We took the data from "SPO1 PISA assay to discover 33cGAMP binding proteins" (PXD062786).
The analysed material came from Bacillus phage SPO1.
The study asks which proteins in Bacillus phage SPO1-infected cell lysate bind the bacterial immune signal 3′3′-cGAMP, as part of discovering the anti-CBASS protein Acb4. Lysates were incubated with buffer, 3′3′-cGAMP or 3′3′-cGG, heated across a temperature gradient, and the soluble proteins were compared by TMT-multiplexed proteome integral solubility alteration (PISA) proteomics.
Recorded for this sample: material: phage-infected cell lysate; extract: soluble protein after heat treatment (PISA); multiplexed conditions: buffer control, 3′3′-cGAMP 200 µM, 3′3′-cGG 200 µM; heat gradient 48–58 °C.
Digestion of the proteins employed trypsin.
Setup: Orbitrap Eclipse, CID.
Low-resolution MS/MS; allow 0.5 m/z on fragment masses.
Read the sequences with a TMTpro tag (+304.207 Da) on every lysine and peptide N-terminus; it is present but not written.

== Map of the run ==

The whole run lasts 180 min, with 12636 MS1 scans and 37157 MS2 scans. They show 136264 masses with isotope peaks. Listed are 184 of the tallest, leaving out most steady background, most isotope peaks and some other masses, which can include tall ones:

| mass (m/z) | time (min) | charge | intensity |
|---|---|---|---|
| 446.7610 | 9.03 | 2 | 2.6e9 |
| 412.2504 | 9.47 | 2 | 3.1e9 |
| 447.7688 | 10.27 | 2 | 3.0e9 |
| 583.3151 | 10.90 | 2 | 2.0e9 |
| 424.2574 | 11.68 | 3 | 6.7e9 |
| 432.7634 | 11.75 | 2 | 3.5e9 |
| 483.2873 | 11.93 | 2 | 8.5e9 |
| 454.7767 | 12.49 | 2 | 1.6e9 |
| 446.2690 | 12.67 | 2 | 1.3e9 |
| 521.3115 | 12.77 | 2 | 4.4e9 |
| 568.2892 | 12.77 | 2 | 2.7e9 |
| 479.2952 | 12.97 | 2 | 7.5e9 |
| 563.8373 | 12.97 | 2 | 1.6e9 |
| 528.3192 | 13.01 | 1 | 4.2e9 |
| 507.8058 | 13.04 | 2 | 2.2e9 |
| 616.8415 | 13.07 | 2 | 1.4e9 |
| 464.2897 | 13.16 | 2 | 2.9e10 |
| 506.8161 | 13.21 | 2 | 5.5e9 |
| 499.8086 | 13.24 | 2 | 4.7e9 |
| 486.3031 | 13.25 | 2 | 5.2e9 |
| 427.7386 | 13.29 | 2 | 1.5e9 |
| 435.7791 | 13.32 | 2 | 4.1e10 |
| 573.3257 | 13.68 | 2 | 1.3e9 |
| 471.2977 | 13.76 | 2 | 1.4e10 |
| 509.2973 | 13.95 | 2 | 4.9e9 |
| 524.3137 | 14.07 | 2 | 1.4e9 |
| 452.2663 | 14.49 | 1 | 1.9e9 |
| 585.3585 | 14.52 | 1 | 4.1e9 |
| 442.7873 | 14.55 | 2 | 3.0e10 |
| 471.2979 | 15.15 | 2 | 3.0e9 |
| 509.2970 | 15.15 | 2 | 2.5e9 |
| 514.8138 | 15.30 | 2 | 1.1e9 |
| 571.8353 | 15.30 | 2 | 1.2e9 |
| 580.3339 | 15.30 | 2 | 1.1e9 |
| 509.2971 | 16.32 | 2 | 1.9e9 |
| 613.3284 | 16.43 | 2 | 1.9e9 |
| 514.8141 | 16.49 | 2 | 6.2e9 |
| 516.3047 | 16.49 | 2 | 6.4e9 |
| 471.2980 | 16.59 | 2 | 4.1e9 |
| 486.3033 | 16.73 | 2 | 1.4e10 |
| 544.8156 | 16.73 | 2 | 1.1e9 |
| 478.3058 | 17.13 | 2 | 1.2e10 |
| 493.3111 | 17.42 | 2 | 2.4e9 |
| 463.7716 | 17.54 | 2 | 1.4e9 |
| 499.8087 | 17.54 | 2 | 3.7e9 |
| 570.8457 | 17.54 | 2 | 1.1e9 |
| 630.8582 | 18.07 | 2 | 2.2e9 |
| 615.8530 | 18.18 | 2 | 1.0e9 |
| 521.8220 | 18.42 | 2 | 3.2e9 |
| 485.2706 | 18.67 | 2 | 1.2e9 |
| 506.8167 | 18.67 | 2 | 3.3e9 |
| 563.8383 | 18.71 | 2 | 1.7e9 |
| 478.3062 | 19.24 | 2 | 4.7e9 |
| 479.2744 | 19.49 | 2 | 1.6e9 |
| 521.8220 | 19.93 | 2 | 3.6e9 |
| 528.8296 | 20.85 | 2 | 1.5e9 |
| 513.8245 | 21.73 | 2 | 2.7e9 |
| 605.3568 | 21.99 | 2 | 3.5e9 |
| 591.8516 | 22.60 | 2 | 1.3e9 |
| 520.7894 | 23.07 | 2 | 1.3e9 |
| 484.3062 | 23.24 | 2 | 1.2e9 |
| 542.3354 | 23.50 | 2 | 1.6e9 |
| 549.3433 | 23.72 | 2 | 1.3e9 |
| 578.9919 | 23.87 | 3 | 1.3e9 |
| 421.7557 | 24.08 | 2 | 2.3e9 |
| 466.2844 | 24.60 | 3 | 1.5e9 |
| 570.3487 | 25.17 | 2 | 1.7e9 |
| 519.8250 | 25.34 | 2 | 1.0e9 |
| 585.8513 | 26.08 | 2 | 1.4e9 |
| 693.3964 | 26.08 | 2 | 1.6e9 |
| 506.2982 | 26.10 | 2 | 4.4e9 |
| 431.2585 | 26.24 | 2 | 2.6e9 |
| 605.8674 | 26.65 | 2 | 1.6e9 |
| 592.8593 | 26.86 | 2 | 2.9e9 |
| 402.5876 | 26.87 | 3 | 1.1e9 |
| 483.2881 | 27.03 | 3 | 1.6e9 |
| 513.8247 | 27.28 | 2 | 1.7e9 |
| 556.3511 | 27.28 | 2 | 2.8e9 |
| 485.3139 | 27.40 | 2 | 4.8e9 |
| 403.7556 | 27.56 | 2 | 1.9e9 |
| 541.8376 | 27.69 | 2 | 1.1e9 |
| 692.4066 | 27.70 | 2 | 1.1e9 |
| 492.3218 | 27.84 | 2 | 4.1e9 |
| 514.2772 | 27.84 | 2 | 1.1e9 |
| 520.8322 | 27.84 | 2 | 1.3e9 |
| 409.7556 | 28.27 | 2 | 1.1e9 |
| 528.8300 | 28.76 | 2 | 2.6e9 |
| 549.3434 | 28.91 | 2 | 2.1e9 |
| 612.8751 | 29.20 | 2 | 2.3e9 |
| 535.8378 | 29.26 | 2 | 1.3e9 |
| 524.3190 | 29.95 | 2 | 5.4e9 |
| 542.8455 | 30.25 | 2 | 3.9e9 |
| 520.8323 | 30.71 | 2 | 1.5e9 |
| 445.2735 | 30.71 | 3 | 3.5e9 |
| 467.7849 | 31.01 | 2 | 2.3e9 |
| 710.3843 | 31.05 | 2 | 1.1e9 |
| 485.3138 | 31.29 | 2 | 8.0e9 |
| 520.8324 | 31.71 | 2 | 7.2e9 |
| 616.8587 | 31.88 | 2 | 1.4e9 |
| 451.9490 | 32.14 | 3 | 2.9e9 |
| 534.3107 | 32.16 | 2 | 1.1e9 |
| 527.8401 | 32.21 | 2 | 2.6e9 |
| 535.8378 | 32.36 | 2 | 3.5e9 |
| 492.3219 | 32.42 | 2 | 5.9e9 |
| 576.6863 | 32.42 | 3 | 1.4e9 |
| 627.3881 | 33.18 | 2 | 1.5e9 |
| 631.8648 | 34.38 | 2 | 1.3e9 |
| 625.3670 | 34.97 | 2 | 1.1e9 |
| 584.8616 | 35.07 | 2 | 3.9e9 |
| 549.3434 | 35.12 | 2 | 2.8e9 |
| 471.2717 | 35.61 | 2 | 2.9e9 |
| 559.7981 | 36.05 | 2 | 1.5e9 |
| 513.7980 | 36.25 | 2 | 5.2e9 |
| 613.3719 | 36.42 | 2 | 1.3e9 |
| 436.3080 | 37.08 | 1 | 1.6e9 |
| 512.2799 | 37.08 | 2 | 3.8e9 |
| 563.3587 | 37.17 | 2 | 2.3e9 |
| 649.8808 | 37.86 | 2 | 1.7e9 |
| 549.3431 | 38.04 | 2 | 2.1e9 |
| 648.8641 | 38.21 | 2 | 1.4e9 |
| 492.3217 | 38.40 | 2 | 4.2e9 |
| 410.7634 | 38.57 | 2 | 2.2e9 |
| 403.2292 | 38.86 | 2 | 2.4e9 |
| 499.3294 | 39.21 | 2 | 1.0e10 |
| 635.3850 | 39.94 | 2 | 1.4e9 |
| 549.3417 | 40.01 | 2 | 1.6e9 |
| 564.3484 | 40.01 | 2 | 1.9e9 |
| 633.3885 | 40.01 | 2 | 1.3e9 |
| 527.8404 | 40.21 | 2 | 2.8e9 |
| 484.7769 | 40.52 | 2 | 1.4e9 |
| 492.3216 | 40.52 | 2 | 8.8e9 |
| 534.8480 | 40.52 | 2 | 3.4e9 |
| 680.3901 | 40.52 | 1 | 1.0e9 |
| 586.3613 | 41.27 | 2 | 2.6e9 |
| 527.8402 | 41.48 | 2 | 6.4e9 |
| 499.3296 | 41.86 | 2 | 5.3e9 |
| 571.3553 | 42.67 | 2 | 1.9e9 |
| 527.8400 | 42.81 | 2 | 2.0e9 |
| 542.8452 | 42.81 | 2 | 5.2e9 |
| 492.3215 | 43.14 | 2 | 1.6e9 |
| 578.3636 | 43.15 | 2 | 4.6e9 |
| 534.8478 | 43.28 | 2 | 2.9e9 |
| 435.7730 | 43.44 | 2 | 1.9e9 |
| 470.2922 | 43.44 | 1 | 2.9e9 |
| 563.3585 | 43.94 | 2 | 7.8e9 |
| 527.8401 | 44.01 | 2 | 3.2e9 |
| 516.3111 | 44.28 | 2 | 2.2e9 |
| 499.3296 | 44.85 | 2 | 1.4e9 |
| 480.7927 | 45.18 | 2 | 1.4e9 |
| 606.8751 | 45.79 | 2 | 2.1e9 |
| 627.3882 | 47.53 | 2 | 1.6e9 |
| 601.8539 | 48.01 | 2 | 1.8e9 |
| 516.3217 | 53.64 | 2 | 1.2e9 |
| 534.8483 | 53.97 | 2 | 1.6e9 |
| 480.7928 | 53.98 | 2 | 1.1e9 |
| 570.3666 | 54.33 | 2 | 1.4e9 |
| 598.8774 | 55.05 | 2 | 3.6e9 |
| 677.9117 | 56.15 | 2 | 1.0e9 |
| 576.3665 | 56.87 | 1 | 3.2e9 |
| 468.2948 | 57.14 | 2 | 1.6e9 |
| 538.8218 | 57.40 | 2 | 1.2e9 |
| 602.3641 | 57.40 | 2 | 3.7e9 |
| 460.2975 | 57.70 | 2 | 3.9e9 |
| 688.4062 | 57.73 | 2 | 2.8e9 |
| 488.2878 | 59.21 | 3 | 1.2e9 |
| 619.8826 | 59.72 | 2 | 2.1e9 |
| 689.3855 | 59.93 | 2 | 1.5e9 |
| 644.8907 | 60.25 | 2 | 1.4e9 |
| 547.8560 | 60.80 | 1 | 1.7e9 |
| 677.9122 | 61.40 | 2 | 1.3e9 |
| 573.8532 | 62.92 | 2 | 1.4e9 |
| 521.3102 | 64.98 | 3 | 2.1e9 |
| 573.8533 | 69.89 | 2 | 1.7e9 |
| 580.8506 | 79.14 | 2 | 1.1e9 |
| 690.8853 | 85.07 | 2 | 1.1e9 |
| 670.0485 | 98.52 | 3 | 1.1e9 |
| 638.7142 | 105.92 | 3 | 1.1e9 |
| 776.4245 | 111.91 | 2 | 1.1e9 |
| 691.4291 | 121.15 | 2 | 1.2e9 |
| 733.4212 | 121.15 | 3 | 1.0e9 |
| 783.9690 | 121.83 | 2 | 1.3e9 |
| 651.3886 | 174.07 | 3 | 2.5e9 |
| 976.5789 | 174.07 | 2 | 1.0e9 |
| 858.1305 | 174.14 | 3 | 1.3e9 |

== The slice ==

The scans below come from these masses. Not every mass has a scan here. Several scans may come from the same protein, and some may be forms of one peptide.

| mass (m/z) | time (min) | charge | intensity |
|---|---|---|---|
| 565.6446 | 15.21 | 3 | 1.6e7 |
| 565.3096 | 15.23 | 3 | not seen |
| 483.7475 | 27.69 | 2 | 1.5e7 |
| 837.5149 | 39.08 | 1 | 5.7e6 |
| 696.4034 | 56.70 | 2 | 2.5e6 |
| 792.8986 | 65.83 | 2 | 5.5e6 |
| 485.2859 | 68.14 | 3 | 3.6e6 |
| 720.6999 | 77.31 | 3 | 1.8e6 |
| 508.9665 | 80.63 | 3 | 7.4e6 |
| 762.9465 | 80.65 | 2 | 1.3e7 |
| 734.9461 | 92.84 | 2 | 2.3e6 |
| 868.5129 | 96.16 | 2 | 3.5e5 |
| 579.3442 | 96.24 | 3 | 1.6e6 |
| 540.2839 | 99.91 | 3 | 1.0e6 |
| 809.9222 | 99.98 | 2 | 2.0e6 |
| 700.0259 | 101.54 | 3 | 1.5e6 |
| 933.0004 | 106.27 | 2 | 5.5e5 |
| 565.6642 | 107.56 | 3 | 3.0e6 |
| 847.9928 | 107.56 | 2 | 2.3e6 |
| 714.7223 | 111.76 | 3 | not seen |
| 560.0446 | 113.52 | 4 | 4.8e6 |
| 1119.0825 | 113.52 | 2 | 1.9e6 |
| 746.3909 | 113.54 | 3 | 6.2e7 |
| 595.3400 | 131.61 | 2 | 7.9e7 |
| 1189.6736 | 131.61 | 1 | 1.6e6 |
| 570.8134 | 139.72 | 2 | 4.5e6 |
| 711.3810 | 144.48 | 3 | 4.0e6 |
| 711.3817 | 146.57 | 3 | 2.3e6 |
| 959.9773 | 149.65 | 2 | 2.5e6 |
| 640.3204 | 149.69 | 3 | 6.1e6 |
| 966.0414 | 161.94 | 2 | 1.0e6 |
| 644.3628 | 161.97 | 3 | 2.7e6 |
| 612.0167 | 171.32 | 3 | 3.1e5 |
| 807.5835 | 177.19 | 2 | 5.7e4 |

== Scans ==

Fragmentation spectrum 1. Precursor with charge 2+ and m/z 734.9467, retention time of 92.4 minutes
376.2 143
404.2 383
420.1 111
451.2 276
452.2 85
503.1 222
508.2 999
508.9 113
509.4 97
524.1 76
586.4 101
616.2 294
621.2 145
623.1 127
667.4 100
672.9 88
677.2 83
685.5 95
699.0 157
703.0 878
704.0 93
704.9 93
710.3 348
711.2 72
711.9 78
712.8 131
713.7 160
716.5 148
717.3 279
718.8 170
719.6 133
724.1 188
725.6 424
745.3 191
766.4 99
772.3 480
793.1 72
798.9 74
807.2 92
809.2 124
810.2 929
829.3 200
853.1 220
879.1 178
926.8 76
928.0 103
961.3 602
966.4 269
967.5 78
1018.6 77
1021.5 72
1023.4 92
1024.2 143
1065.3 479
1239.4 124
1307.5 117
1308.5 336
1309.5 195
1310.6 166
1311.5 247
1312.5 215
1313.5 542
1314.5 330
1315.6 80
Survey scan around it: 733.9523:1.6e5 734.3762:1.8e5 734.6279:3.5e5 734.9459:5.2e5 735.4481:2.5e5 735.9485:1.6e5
Top hit: VVLETDGK
ID confidence: 99%
Fragment annotation:
a_1 376.2
b_1 404.2
y_1 451.2
y_1 isotope 452.2
b_2 503.1
y_2 508.2
y_7-H2O++ 524.1
b_3 616.2
y_3 623.1
a_4 717.3
y_4 724.1
precursor-H2O++ 725.6
b_4 745.3
y_5 853.1
b_6 961.3
y_6 966.4
y_6 isotope 967.5
y_7 1065.3

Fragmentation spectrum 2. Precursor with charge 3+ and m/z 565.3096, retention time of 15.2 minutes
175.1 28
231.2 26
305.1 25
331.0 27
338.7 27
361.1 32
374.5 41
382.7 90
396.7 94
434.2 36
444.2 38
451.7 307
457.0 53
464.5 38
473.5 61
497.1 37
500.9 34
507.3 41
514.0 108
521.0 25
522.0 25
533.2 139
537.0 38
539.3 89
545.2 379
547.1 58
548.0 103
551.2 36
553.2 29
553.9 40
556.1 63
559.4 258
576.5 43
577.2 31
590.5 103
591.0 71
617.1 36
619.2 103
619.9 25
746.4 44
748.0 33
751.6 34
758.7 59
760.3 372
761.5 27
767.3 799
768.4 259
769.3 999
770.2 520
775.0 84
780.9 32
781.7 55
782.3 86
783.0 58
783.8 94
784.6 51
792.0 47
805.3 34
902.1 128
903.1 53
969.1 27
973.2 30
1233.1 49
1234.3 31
Top hit: RPYAPGPHGPGQR
ID confidence: 99%
Fragment annotation:
y_1 175.1
b_1++ 231.2
b_4++ 396.7
y_9++ 451.7
precursor-H2O+++ 559.4
b_8++ 591.0
b_9++ 619.2
b_12++ 760.3
y_8 805.3

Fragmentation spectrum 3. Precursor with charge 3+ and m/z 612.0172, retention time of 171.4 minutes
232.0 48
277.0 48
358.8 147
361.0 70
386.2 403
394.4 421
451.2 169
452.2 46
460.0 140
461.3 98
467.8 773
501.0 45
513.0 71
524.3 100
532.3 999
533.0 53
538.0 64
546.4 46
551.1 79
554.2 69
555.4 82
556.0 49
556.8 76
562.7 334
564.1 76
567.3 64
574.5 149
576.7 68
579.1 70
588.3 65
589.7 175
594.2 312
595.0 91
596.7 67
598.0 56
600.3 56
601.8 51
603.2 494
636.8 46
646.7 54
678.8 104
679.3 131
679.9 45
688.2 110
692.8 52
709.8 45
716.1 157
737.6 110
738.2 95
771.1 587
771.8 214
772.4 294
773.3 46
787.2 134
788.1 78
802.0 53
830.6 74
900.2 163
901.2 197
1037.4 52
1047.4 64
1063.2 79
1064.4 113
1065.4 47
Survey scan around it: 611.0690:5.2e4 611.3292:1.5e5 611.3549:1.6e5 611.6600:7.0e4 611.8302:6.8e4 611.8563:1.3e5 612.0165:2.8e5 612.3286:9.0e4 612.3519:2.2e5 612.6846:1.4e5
Top hit: LGIQAFEPTLVEGR
ID confidence: 99%
Fragment annotation:
y_2 232.0
b_4++ 358.8
y_3 361.0
y_7++ 386.2
y_4 460.0
b_6++ 467.8
y_9++ 524.3
b_7++ 532.3
y_5-NH3 556.0
b_3 588.3
b_10-H2O++ 678.8
a_4 or b_10++ 688.2
b_4 716.1
b_11++ 737.6
y_7 771.1
b_5 787.2
b_5 isotope 788.1
y_8 900.2
y_9 1047.4

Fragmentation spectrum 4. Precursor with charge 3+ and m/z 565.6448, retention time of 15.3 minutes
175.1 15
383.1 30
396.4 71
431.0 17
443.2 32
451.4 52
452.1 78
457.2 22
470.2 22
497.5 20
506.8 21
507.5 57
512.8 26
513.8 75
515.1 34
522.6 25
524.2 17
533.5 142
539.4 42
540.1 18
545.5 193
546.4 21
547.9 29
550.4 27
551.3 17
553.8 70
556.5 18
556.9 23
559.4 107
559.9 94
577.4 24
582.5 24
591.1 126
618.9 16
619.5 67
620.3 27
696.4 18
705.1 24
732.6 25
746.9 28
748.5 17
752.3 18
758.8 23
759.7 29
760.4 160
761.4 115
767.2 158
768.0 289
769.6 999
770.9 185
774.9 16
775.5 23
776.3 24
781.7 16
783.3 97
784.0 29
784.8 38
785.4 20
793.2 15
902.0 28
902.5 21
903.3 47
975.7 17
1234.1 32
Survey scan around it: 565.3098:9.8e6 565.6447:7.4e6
Top hit: RPYAPGPHGPGQR via the M+1 peak
ID confidence: 99%
Fragment annotation:
y_4 457.2
b_7++ 522.6
precursor-H2O+++ 559.4
b_8++ 591.1
b_9++ 619.5
b_12++ 760.4
b_4-NH3 775.5
y_9 902.5

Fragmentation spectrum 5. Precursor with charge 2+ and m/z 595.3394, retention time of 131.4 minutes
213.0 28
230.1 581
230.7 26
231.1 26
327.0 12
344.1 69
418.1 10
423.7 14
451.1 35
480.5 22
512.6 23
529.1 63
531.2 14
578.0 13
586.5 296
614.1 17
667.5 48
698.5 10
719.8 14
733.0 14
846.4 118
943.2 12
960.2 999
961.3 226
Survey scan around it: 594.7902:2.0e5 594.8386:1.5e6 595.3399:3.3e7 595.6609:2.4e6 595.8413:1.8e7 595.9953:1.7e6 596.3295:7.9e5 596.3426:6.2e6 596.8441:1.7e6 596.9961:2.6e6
Top hit: ILSDLNPN
ID confidence: 99%
Fragment annotation:
y_2-NH3 213.0
y_2 230.1
y_3 344.1
b_2 531.2
precursor-H2O++ 586.5
b_5 846.4
b_6 960.2
b_6 isotope 961.3

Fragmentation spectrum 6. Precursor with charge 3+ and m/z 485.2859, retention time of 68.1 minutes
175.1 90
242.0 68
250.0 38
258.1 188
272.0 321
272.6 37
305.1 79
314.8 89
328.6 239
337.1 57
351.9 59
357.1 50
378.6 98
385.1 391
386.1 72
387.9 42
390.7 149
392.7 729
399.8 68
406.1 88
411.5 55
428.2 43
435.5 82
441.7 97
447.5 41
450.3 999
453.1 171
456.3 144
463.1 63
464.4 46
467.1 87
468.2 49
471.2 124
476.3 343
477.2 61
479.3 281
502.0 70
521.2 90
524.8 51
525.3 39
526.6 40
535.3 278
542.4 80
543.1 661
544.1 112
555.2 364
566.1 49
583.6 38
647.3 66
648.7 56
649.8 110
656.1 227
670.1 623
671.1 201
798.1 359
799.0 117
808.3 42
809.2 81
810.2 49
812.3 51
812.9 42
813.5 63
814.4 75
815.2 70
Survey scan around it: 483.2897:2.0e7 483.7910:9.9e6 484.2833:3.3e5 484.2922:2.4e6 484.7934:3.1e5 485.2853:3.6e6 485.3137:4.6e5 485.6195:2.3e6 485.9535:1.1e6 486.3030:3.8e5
Top hit: THLQDAVPIR
ID confidence: 99%
Fragment annotation:
y_1 175.1
b_2++ 272.0
b_3++ 328.6
y_3 385.1
y_3 isotope 386.1
y_7-H2O++ 390.7
b_4++ 392.7
y_7++ 399.8
b_1 406.1
b_5++ 450.3
y_8++ 456.3
y_4-NH3 467.1
precursor-H2O+++ 479.3
y_9++ 524.8
b_7++ 535.3
b_2 543.1
b_2 isotope 544.1
y_5 555.2
b_8++ 583.6
b_3 656.1
y_6 670.1
y_6 isotope 671.1
y_7 798.1
y_7 isotope 799.0

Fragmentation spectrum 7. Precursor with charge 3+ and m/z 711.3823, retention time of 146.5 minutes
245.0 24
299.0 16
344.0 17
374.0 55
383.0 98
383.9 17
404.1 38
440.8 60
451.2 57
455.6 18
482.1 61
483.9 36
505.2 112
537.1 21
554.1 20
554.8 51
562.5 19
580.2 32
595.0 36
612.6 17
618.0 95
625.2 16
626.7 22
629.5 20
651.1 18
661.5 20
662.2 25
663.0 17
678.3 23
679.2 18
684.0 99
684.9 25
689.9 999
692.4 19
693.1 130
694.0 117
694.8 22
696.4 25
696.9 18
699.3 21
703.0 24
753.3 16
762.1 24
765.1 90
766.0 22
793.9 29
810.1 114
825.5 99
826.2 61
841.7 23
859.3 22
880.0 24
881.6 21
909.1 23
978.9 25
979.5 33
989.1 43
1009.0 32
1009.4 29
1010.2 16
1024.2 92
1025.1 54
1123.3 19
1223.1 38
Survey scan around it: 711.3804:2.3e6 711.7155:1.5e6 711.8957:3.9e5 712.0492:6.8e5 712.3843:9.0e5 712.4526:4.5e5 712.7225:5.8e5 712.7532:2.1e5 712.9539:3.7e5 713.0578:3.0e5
Top hit: VTLM(+15.99)DEVDVTNLVAHR
ID confidence: 99%
Fragment annotation:
y_3 383.0
y_3 isotope 383.9
b_1 404.1
y_4 482.1
b_2 or b_6++ 505.2
y_5 595.0
b_3 618.0
y_11++ 626.7
y_12++ 684.0
b_4 765.1
b_4 isotope 766.0
y_7 810.1
b_12++ 825.5
y_8 909.1
b_15++ 979.5
b_6 1009.4
b_6 isotope 1010.2
y_9 1024.2
y_9 isotope 1025.1
y_10 1123.3

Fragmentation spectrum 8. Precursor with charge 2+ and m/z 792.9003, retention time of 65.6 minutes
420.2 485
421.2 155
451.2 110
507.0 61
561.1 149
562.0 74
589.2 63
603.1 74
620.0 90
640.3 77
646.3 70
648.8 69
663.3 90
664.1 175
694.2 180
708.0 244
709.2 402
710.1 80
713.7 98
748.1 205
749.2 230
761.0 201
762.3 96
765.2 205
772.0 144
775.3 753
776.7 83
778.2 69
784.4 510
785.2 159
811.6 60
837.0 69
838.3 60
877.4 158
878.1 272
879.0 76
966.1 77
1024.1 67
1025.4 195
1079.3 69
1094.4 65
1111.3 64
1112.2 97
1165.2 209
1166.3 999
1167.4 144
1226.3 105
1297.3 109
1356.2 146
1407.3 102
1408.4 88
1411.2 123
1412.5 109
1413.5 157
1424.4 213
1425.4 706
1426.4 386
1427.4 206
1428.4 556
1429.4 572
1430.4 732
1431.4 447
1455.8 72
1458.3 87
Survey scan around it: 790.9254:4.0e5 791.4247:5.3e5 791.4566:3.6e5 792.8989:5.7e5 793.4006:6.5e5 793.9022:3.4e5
Top hit: DSLQEFSNANR
ID confidence: 90%
Fragment annotation:
b_1 420.2
b_1 isotope 421.2
b_2 507.0
y_5 561.1
y_5 isotope 562.0
b_3-NH3 603.1
b_3 620.0
y_6 708.0
b_4 748.1
y_7 837.0
b_5 877.4
b_6 1024.1
b_7-NH3 1094.4
b_7 1111.3
y_10 1165.2

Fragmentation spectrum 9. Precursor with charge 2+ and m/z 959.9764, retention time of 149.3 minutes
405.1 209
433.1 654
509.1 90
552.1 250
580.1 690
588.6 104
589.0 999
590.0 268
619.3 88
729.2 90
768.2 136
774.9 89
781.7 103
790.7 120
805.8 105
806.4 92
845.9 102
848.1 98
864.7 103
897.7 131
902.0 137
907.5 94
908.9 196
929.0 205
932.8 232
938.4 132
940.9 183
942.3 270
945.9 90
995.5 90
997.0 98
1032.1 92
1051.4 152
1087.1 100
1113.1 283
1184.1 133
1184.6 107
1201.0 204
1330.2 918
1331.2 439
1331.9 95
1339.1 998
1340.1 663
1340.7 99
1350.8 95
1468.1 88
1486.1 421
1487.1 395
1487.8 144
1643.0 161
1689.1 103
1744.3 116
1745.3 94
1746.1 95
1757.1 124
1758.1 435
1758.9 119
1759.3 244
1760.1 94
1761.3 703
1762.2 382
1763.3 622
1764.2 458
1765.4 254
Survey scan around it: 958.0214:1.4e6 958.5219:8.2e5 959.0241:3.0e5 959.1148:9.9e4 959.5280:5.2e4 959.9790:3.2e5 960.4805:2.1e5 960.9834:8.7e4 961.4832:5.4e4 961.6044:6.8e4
Top hit: QFPEFTFEPSETR
ID confidence: 90%
Fragment annotation:
y_3 or a_1 405.1
b_1 433.1
a_2 552.1
b_2 580.1
y_5 589.0
y_5 isotope 590.0
b_4 806.4
y_7-NH3 848.1
y_9 1113.1
y_11 1339.1
y_11 isotope 1340.1

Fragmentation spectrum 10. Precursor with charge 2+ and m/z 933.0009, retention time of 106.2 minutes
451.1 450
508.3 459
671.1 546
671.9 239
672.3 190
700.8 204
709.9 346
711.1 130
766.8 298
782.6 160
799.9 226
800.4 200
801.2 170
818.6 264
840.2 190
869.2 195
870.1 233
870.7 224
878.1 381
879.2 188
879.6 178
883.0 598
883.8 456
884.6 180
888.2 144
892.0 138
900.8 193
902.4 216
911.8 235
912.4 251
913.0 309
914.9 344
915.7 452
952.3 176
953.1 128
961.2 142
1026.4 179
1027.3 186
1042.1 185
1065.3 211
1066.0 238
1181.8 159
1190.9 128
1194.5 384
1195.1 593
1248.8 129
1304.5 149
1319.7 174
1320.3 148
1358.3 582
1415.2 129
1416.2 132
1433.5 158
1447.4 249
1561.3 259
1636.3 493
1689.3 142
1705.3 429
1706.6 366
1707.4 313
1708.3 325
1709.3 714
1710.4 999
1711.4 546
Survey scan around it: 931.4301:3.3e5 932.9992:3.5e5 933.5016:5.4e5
Top hit: NQM(+31.99)ELLEYGK
ID confidence: 40%
Also possible: something else (60%)
Fragment annotation:
y_1 451.1
y_2 508.3
y_3 671.1
b_3 709.9
b_3 isotope 711.1
y_4 800.4
b_5 952.3
y_6 1026.4
b_6 1065.3
b_7 1194.5

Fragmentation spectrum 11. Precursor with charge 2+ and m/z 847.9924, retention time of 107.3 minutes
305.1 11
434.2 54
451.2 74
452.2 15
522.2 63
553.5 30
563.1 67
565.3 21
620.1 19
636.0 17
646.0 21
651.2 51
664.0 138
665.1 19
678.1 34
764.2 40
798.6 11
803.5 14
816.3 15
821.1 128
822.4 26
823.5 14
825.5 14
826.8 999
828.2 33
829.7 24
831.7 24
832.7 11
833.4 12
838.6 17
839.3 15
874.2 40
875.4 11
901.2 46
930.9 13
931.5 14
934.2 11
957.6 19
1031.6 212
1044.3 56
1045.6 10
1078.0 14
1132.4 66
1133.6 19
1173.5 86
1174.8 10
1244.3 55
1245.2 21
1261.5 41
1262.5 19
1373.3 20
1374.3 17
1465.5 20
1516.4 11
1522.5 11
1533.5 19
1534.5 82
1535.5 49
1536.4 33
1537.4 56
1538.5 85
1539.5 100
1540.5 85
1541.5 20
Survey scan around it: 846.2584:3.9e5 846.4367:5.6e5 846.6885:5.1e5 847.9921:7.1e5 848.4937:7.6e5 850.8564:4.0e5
Top hit: EETPLGLEAK
ID confidence: 99%
Fragment annotation:
y_1 451.2
y_1 isotope 452.2
y_2 522.2
b_2 563.1
b_3-H2O 646.0
y_3 651.2
b_3 664.0
b_3 isotope 665.1
y_4 764.2
y_5 821.1
b_5 874.2
b_5 isotope 875.4
y_7 1031.6
b_7 1044.3
y_8 1132.4
y_8 isotope 1133.6
b_8 1173.5
b_9 1244.3
b_9 isotope 1245.2
y_9 1261.5
y_9 isotope 1262.5

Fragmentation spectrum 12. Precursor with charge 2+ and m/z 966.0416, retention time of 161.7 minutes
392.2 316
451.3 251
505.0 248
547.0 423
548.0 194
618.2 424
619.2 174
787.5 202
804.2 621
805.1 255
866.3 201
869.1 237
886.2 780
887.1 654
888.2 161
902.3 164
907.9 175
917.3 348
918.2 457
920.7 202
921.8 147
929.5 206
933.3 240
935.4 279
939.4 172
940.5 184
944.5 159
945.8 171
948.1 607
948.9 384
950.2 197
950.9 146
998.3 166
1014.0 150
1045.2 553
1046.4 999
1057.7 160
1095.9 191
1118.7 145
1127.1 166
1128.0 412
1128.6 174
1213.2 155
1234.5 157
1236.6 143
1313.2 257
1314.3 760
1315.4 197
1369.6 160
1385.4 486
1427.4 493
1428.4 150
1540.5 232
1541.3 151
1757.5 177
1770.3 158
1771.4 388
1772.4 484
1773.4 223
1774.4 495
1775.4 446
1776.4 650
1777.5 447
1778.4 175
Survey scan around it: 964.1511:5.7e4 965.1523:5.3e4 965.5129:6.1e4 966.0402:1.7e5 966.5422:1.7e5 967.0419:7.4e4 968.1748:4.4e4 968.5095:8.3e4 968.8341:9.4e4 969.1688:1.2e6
Top hit: SLLGEIQPLEGSVER
ID confidence: 99%
Fragment annotation:
b_1 392.2
b_2 505.0
y_5 547.0
y_5 isotope 548.0
b_3 618.2
b_3 isotope 619.2
b_5 804.2
b_5 isotope 805.1
y_8-NH3 869.1
y_8 886.2
b_6 917.3
b_7 1045.2
y_10 1127.1

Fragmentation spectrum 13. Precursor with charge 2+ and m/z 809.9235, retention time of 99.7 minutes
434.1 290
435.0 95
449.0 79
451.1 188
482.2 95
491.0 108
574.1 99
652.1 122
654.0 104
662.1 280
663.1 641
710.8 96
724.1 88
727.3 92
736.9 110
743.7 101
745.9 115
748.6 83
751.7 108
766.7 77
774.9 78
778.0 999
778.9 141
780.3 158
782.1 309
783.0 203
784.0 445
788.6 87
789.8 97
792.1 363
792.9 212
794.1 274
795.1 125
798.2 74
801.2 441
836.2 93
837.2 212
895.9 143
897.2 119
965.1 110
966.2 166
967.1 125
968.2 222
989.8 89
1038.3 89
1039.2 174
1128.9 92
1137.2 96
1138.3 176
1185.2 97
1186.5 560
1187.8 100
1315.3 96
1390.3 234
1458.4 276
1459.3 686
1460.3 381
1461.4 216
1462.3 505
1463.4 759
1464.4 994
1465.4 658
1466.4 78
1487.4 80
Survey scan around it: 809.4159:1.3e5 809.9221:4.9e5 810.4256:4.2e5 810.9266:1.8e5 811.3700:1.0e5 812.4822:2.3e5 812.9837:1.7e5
Top hit: EGYELAAVSGYR
ID confidence: 90%
Fragment annotation:
b_1 434.1
b_1 isotope 435.0
y_4 482.2
y_6 652.1
precursor-H2O++ 801.2

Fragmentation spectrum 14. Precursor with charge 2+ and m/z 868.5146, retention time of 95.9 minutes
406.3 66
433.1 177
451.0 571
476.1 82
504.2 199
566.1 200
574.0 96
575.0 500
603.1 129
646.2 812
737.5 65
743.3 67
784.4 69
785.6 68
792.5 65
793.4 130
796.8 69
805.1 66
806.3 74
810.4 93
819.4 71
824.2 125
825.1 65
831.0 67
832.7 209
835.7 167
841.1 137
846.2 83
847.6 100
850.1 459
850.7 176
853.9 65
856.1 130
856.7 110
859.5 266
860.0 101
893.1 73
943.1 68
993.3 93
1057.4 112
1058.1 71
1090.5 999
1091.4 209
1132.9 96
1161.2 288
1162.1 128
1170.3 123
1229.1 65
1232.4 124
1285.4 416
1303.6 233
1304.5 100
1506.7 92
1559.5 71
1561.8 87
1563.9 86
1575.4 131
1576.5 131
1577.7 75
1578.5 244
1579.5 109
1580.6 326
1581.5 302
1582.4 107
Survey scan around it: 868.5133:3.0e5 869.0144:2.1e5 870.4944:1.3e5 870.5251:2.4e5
Top hit: QAAAPLSNIDK
ID confidence: 99%
Fragment annotation:
b_1 or y_1-H2O 433.1
y_1 451.0
a_2 476.1
b_2 504.2
y_2 566.1
b_3 575.0
b_4 646.2
b_5 743.3
y_4 793.4
precursor-H2O++ 859.5
y_6 993.3
b_8 1057.4
y_7 1090.5
y_7 isotope 1091.4
b_9 1170.3
y_9 1232.4
b_10 1285.4
y_10 1303.6
y_10 isotope 1304.5

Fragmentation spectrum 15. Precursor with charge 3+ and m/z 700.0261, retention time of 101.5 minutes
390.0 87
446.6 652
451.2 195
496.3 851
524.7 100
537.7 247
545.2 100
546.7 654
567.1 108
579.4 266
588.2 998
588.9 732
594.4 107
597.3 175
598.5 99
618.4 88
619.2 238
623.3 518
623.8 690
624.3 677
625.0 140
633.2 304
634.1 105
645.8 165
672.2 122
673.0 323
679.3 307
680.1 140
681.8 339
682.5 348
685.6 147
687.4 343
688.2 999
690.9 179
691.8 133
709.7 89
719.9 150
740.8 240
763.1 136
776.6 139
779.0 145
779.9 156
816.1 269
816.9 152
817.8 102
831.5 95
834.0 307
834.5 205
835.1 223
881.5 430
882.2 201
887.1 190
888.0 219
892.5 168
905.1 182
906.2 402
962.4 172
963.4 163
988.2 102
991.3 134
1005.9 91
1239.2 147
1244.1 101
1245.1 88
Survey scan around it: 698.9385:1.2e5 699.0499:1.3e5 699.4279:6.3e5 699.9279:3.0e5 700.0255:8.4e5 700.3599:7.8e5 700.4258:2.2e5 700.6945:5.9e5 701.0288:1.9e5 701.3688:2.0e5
Top hit: M(+15.99)DIVIVTTANTDEEAR
ID confidence: 90%
Fragment annotation:
b_2 567.1
b_8++ 597.3
y_5 619.2
b_9-H2O++ 623.8
b_9++ 633.2
y_7 834.5
b_5 892.5
b_15++ 962.4

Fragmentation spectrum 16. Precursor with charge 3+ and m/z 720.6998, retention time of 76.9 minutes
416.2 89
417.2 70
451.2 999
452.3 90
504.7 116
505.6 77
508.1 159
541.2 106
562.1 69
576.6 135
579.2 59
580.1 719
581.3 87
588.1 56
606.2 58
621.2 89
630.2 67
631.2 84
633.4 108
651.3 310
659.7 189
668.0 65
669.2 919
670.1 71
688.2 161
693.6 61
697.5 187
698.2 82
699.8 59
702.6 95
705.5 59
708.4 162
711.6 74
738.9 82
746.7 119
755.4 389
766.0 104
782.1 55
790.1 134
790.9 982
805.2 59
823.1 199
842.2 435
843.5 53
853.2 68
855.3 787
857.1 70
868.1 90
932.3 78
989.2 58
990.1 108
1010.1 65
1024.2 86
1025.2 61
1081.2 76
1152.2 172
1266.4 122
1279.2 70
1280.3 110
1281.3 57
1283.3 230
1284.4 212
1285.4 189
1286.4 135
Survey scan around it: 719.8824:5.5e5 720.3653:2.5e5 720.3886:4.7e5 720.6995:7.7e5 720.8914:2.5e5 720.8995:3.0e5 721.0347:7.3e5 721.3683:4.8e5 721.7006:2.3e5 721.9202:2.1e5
Top hit: NM(+15.99)FEPAAANAGDAEK
ID confidence: 99%
Fragment annotation:
y_1 451.2
y_1 isotope 452.3
y_7++ 504.7
b_7++ 541.2
b_8++ 576.6
y_2 580.1
y_2 isotope 581.3
y_3 651.3
y_11++ 659.7
b_10++ 669.2
b_11++ 698.2
b_12++ 755.4
b_13++ 790.9
y_5-H2O 805.2
y_5 823.1
b_4 842.2
b_14++ 855.3
b_7 1081.2
b_8 1152.2
b_9 1266.4

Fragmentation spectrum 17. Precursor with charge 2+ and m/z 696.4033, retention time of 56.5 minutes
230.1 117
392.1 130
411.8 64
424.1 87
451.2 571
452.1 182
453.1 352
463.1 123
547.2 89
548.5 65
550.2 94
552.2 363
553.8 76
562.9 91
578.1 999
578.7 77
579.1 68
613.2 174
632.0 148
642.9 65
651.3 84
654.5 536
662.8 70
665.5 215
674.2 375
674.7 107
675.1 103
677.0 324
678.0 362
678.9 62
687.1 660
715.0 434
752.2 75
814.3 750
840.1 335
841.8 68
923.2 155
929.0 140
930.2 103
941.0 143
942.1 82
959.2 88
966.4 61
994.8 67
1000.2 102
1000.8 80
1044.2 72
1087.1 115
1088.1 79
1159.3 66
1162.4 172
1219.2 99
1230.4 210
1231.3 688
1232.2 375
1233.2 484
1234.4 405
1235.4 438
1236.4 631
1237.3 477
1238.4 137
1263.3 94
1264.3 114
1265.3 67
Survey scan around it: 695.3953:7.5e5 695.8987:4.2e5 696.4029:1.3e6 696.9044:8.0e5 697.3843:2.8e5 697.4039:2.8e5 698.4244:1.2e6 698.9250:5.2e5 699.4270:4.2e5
Top hit: SADSYLK
ID confidence: 85%
Also possible: something else (15%)
Fragment annotation:
b_1 392.1
y_1 451.2
y_1 isotope 452.1
b_2 463.1
y_2-NH3 547.2
a_3 550.2
b_3 578.1
b_4 665.5
precursor-H2O++ 687.1
y_4 814.3

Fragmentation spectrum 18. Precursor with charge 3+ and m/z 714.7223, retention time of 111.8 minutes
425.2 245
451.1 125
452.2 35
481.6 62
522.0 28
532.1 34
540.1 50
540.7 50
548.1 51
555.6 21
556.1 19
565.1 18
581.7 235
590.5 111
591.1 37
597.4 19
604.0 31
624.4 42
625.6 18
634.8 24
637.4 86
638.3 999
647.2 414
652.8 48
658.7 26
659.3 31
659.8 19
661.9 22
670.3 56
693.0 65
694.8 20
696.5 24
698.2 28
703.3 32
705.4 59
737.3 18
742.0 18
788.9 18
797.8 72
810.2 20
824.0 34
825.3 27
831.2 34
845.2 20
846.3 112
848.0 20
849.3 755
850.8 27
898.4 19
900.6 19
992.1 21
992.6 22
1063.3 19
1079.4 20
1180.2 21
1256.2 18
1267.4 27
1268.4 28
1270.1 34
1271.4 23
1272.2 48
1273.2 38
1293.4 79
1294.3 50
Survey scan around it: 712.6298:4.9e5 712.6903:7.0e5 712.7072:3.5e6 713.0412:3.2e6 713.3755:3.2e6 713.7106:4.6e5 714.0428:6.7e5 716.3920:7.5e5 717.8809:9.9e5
Top hit: M(+15.99)LAQSEVTLPDDAK
ID confidence: 99%
Fragment annotation:
y_5++ 425.2
y_1 451.1
y_8++ or b_8-H2O++ 581.7
b_8++ 590.5
y_3 or y_9-H2O++ 637.4
b_9-H2O++ 638.3
b_9++ 647.2
b_13++ or y_13++ 846.3
y_5 849.3

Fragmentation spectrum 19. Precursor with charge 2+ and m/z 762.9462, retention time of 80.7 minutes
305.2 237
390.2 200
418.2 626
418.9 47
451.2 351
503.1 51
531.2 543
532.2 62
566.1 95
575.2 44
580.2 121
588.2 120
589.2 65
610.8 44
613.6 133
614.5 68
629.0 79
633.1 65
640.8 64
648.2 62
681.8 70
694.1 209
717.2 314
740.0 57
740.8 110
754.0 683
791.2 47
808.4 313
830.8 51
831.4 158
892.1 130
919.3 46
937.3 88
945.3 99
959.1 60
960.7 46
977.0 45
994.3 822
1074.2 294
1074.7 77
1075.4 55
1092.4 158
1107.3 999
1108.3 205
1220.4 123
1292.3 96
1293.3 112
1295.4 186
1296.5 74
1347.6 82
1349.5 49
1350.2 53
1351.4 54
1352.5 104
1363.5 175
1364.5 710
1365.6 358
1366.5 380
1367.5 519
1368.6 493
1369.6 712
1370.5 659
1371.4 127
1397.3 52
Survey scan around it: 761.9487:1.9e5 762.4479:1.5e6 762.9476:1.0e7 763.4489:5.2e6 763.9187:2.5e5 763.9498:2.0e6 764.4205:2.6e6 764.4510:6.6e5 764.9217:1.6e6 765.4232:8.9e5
Top hit: ILGENNEK
ID confidence: 99%
Fragment annotation:
a_1 390.2
b_1 418.2
y_1 451.2
a_2 503.1
b_2 531.2
b_2 isotope 532.2
y_2 580.2
b_3 588.2
y_3 694.1
b_4 717.2
precursor-H2O++ 754.0
y_4-NH3 791.2
y_4 808.4
b_5 831.4
y_5-H2O 919.3
y_5 937.3
b_6 945.3
y_6 994.3
y_7 1107.3
y_7 isotope 1108.3

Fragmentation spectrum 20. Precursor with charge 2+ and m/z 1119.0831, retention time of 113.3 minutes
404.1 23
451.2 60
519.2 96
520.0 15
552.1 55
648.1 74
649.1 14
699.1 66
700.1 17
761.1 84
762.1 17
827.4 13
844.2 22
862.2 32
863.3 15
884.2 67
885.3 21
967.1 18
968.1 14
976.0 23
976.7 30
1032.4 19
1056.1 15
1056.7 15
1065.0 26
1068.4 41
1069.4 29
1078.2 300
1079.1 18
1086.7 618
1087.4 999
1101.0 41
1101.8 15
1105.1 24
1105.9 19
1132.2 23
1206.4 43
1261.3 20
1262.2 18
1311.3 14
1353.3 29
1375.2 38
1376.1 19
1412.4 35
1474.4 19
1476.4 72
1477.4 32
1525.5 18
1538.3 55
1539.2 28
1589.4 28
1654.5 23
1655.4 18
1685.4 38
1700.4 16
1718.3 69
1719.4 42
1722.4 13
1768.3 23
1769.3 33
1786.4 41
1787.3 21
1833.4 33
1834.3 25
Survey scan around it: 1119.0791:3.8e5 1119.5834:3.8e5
Top hit: VDEITNETM(+15.99)GQFTK
ID confidence: 99%
Fragment annotation:
b_1 404.1
y_1 451.2
b_2 519.2
b_2 isotope 520.0
y_2 552.1
b_3 648.1
b_3 isotope 649.1
y_3 699.1
y_3 isotope 700.1
b_4 761.1
b_4 isotope 762.1
b_5-H2O 844.2
b_5 862.2
b_5 isotope 863.3
y_5 884.2
y_5 isotope 885.3
b_7-H2O 1087.4
b_7 1105.1
y_7 1132.2
b_8 1206.4
y_8 1261.3
y_8 isotope 1262.2
b_9 1353.3
y_9 1375.2
y_9 isotope 1376.1
y_10 1476.4
y_10 isotope 1477.4
b_11 1538.3
b_11 isotope 1539.2
y_11 1589.4
b_12 1685.4
b_13 1786.4
b_13 isotope 1787.3
y_13 1833.4
y_13 isotope 1834.3

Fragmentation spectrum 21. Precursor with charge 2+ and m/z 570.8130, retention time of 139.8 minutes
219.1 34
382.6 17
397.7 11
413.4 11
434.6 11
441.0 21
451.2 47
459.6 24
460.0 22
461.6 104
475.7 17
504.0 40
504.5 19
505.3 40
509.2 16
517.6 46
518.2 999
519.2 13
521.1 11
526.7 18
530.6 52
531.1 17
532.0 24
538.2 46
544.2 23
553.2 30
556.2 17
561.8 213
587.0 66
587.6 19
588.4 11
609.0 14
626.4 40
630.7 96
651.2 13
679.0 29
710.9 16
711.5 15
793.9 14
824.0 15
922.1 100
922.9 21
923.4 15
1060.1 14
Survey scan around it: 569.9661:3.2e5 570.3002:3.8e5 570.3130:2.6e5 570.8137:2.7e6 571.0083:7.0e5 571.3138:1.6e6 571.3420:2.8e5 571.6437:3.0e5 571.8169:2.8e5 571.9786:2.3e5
Top hit: NIFDQLS
ID confidence: 85%
Also possible: something else (15%)
Fragment annotation:
a_2 504.0
b_2 532.0
precursor-H2O++ 561.8
b_3 679.0
b_5 922.1
b_5 isotope 922.9

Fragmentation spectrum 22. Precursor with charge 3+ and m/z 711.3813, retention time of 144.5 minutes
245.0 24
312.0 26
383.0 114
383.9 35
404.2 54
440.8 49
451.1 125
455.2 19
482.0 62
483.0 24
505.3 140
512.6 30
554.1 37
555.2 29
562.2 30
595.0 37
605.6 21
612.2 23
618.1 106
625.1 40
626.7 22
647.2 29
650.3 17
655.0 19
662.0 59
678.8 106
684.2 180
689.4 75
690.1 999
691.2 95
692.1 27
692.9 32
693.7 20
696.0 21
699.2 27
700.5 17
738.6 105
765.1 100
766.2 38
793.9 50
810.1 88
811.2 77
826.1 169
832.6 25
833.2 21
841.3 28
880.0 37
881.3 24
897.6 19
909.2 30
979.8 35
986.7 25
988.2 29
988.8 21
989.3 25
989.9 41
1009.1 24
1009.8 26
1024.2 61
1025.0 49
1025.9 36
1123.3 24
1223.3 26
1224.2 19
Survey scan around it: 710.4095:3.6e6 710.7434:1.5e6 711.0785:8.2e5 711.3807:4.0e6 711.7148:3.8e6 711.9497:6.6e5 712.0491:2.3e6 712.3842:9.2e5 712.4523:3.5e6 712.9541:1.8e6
The same precursor as scan 7, but 2 min earlier. Shared peaks include that scan's y_4, y_5, y_7, y_8, y_9, y_10, y_11++ and y_12++.
Top hit: VTLM(+15.99)DEVDVTNLVAHR
ID confidence: 99%
Fragment annotation:
y_2 312.0
y_3 383.0
y_3 isotope 383.9
b_1 404.2
y_4 482.0
y_4 isotope 483.0
y_9++ 512.6
y_10++ 562.2
y_5 595.0
b_8++ 612.2
b_3 618.1
y_11++ 626.7
y_12++ 684.2
b_4 765.1
b_4 isotope 766.2
y_7 810.1
b_12++ 826.1
y_8 909.2
y_9 1024.2
y_9 isotope 1025.0
y_10 1123.3
b_8 1223.3
b_8 isotope 1224.2

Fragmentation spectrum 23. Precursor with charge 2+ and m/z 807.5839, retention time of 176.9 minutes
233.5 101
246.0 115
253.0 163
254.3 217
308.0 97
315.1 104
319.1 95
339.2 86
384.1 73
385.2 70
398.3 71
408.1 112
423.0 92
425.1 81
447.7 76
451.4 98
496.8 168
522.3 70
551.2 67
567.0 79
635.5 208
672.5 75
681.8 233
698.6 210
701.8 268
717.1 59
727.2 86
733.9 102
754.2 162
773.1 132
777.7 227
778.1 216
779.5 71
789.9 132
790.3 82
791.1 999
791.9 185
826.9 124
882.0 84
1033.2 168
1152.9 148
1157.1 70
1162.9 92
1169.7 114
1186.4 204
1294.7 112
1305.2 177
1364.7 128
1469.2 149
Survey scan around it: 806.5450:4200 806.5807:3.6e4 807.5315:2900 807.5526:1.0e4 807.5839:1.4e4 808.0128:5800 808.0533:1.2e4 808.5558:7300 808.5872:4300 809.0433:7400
Top hit: unknown

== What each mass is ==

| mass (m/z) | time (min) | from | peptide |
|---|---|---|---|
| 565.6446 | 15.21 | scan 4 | RPYAPGPHGPGQR via the M+1 peak |
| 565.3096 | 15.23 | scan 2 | RPYAPGPHGPGQR |
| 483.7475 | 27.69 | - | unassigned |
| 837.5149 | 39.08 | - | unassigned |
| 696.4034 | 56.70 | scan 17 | SADSYLK |
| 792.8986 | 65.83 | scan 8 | DSLQEFSNANR |
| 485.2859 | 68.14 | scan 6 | THLQDAVPIR |
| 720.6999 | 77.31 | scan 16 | NM(+15.99)FEPAAANAGDAEK |
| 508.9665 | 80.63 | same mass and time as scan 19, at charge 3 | ILGENNEK |
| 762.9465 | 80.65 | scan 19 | ILGENNEK |
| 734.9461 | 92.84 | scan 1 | VVLETDGK |
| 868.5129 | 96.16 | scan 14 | QAAAPLSNIDK |
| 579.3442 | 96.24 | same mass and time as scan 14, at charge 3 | QAAAPLSNIDK |
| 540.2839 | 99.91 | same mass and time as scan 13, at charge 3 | EGYELAAVSGYR |
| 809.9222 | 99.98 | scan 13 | EGYELAAVSGYR |
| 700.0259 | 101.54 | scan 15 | M(+15.99)DIVIVTTANTDEEAR |
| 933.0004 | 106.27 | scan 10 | NQM(+31.99)ELLEYGK (only a guess) |
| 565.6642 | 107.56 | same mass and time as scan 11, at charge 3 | EETPLGLEAK |
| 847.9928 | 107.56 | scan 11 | EETPLGLEAK |
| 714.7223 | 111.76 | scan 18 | M(+15.99)LAQSEVTLPDDAK |
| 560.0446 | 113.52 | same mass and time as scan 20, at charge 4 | VDEITNETM(+15.99)GQFTK |
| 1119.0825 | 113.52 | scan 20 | VDEITNETM(+15.99)GQFTK |
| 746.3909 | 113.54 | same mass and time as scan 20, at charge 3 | VDEITNETM(+15.99)GQFTK |
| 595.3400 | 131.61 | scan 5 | ILSDLNPN |
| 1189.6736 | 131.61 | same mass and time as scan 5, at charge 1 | ILSDLNPN |
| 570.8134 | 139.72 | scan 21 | NIFDQLS |
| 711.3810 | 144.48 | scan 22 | VTLM(+15.99)DEVDVTNLVAHR |
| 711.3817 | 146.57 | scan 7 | VTLM(+15.99)DEVDVTNLVAHR |
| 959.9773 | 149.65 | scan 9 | QFPEFTFEPSETR |
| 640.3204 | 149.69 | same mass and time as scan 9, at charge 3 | QFPEFTFEPSETR |
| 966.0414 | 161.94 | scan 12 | SLLGEIQPLEGSVER |
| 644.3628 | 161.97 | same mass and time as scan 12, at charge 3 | SLLGEIQPLEGSVER |
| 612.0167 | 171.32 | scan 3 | LGIQAFEPTLVEGR |
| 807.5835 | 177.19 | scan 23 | unassigned |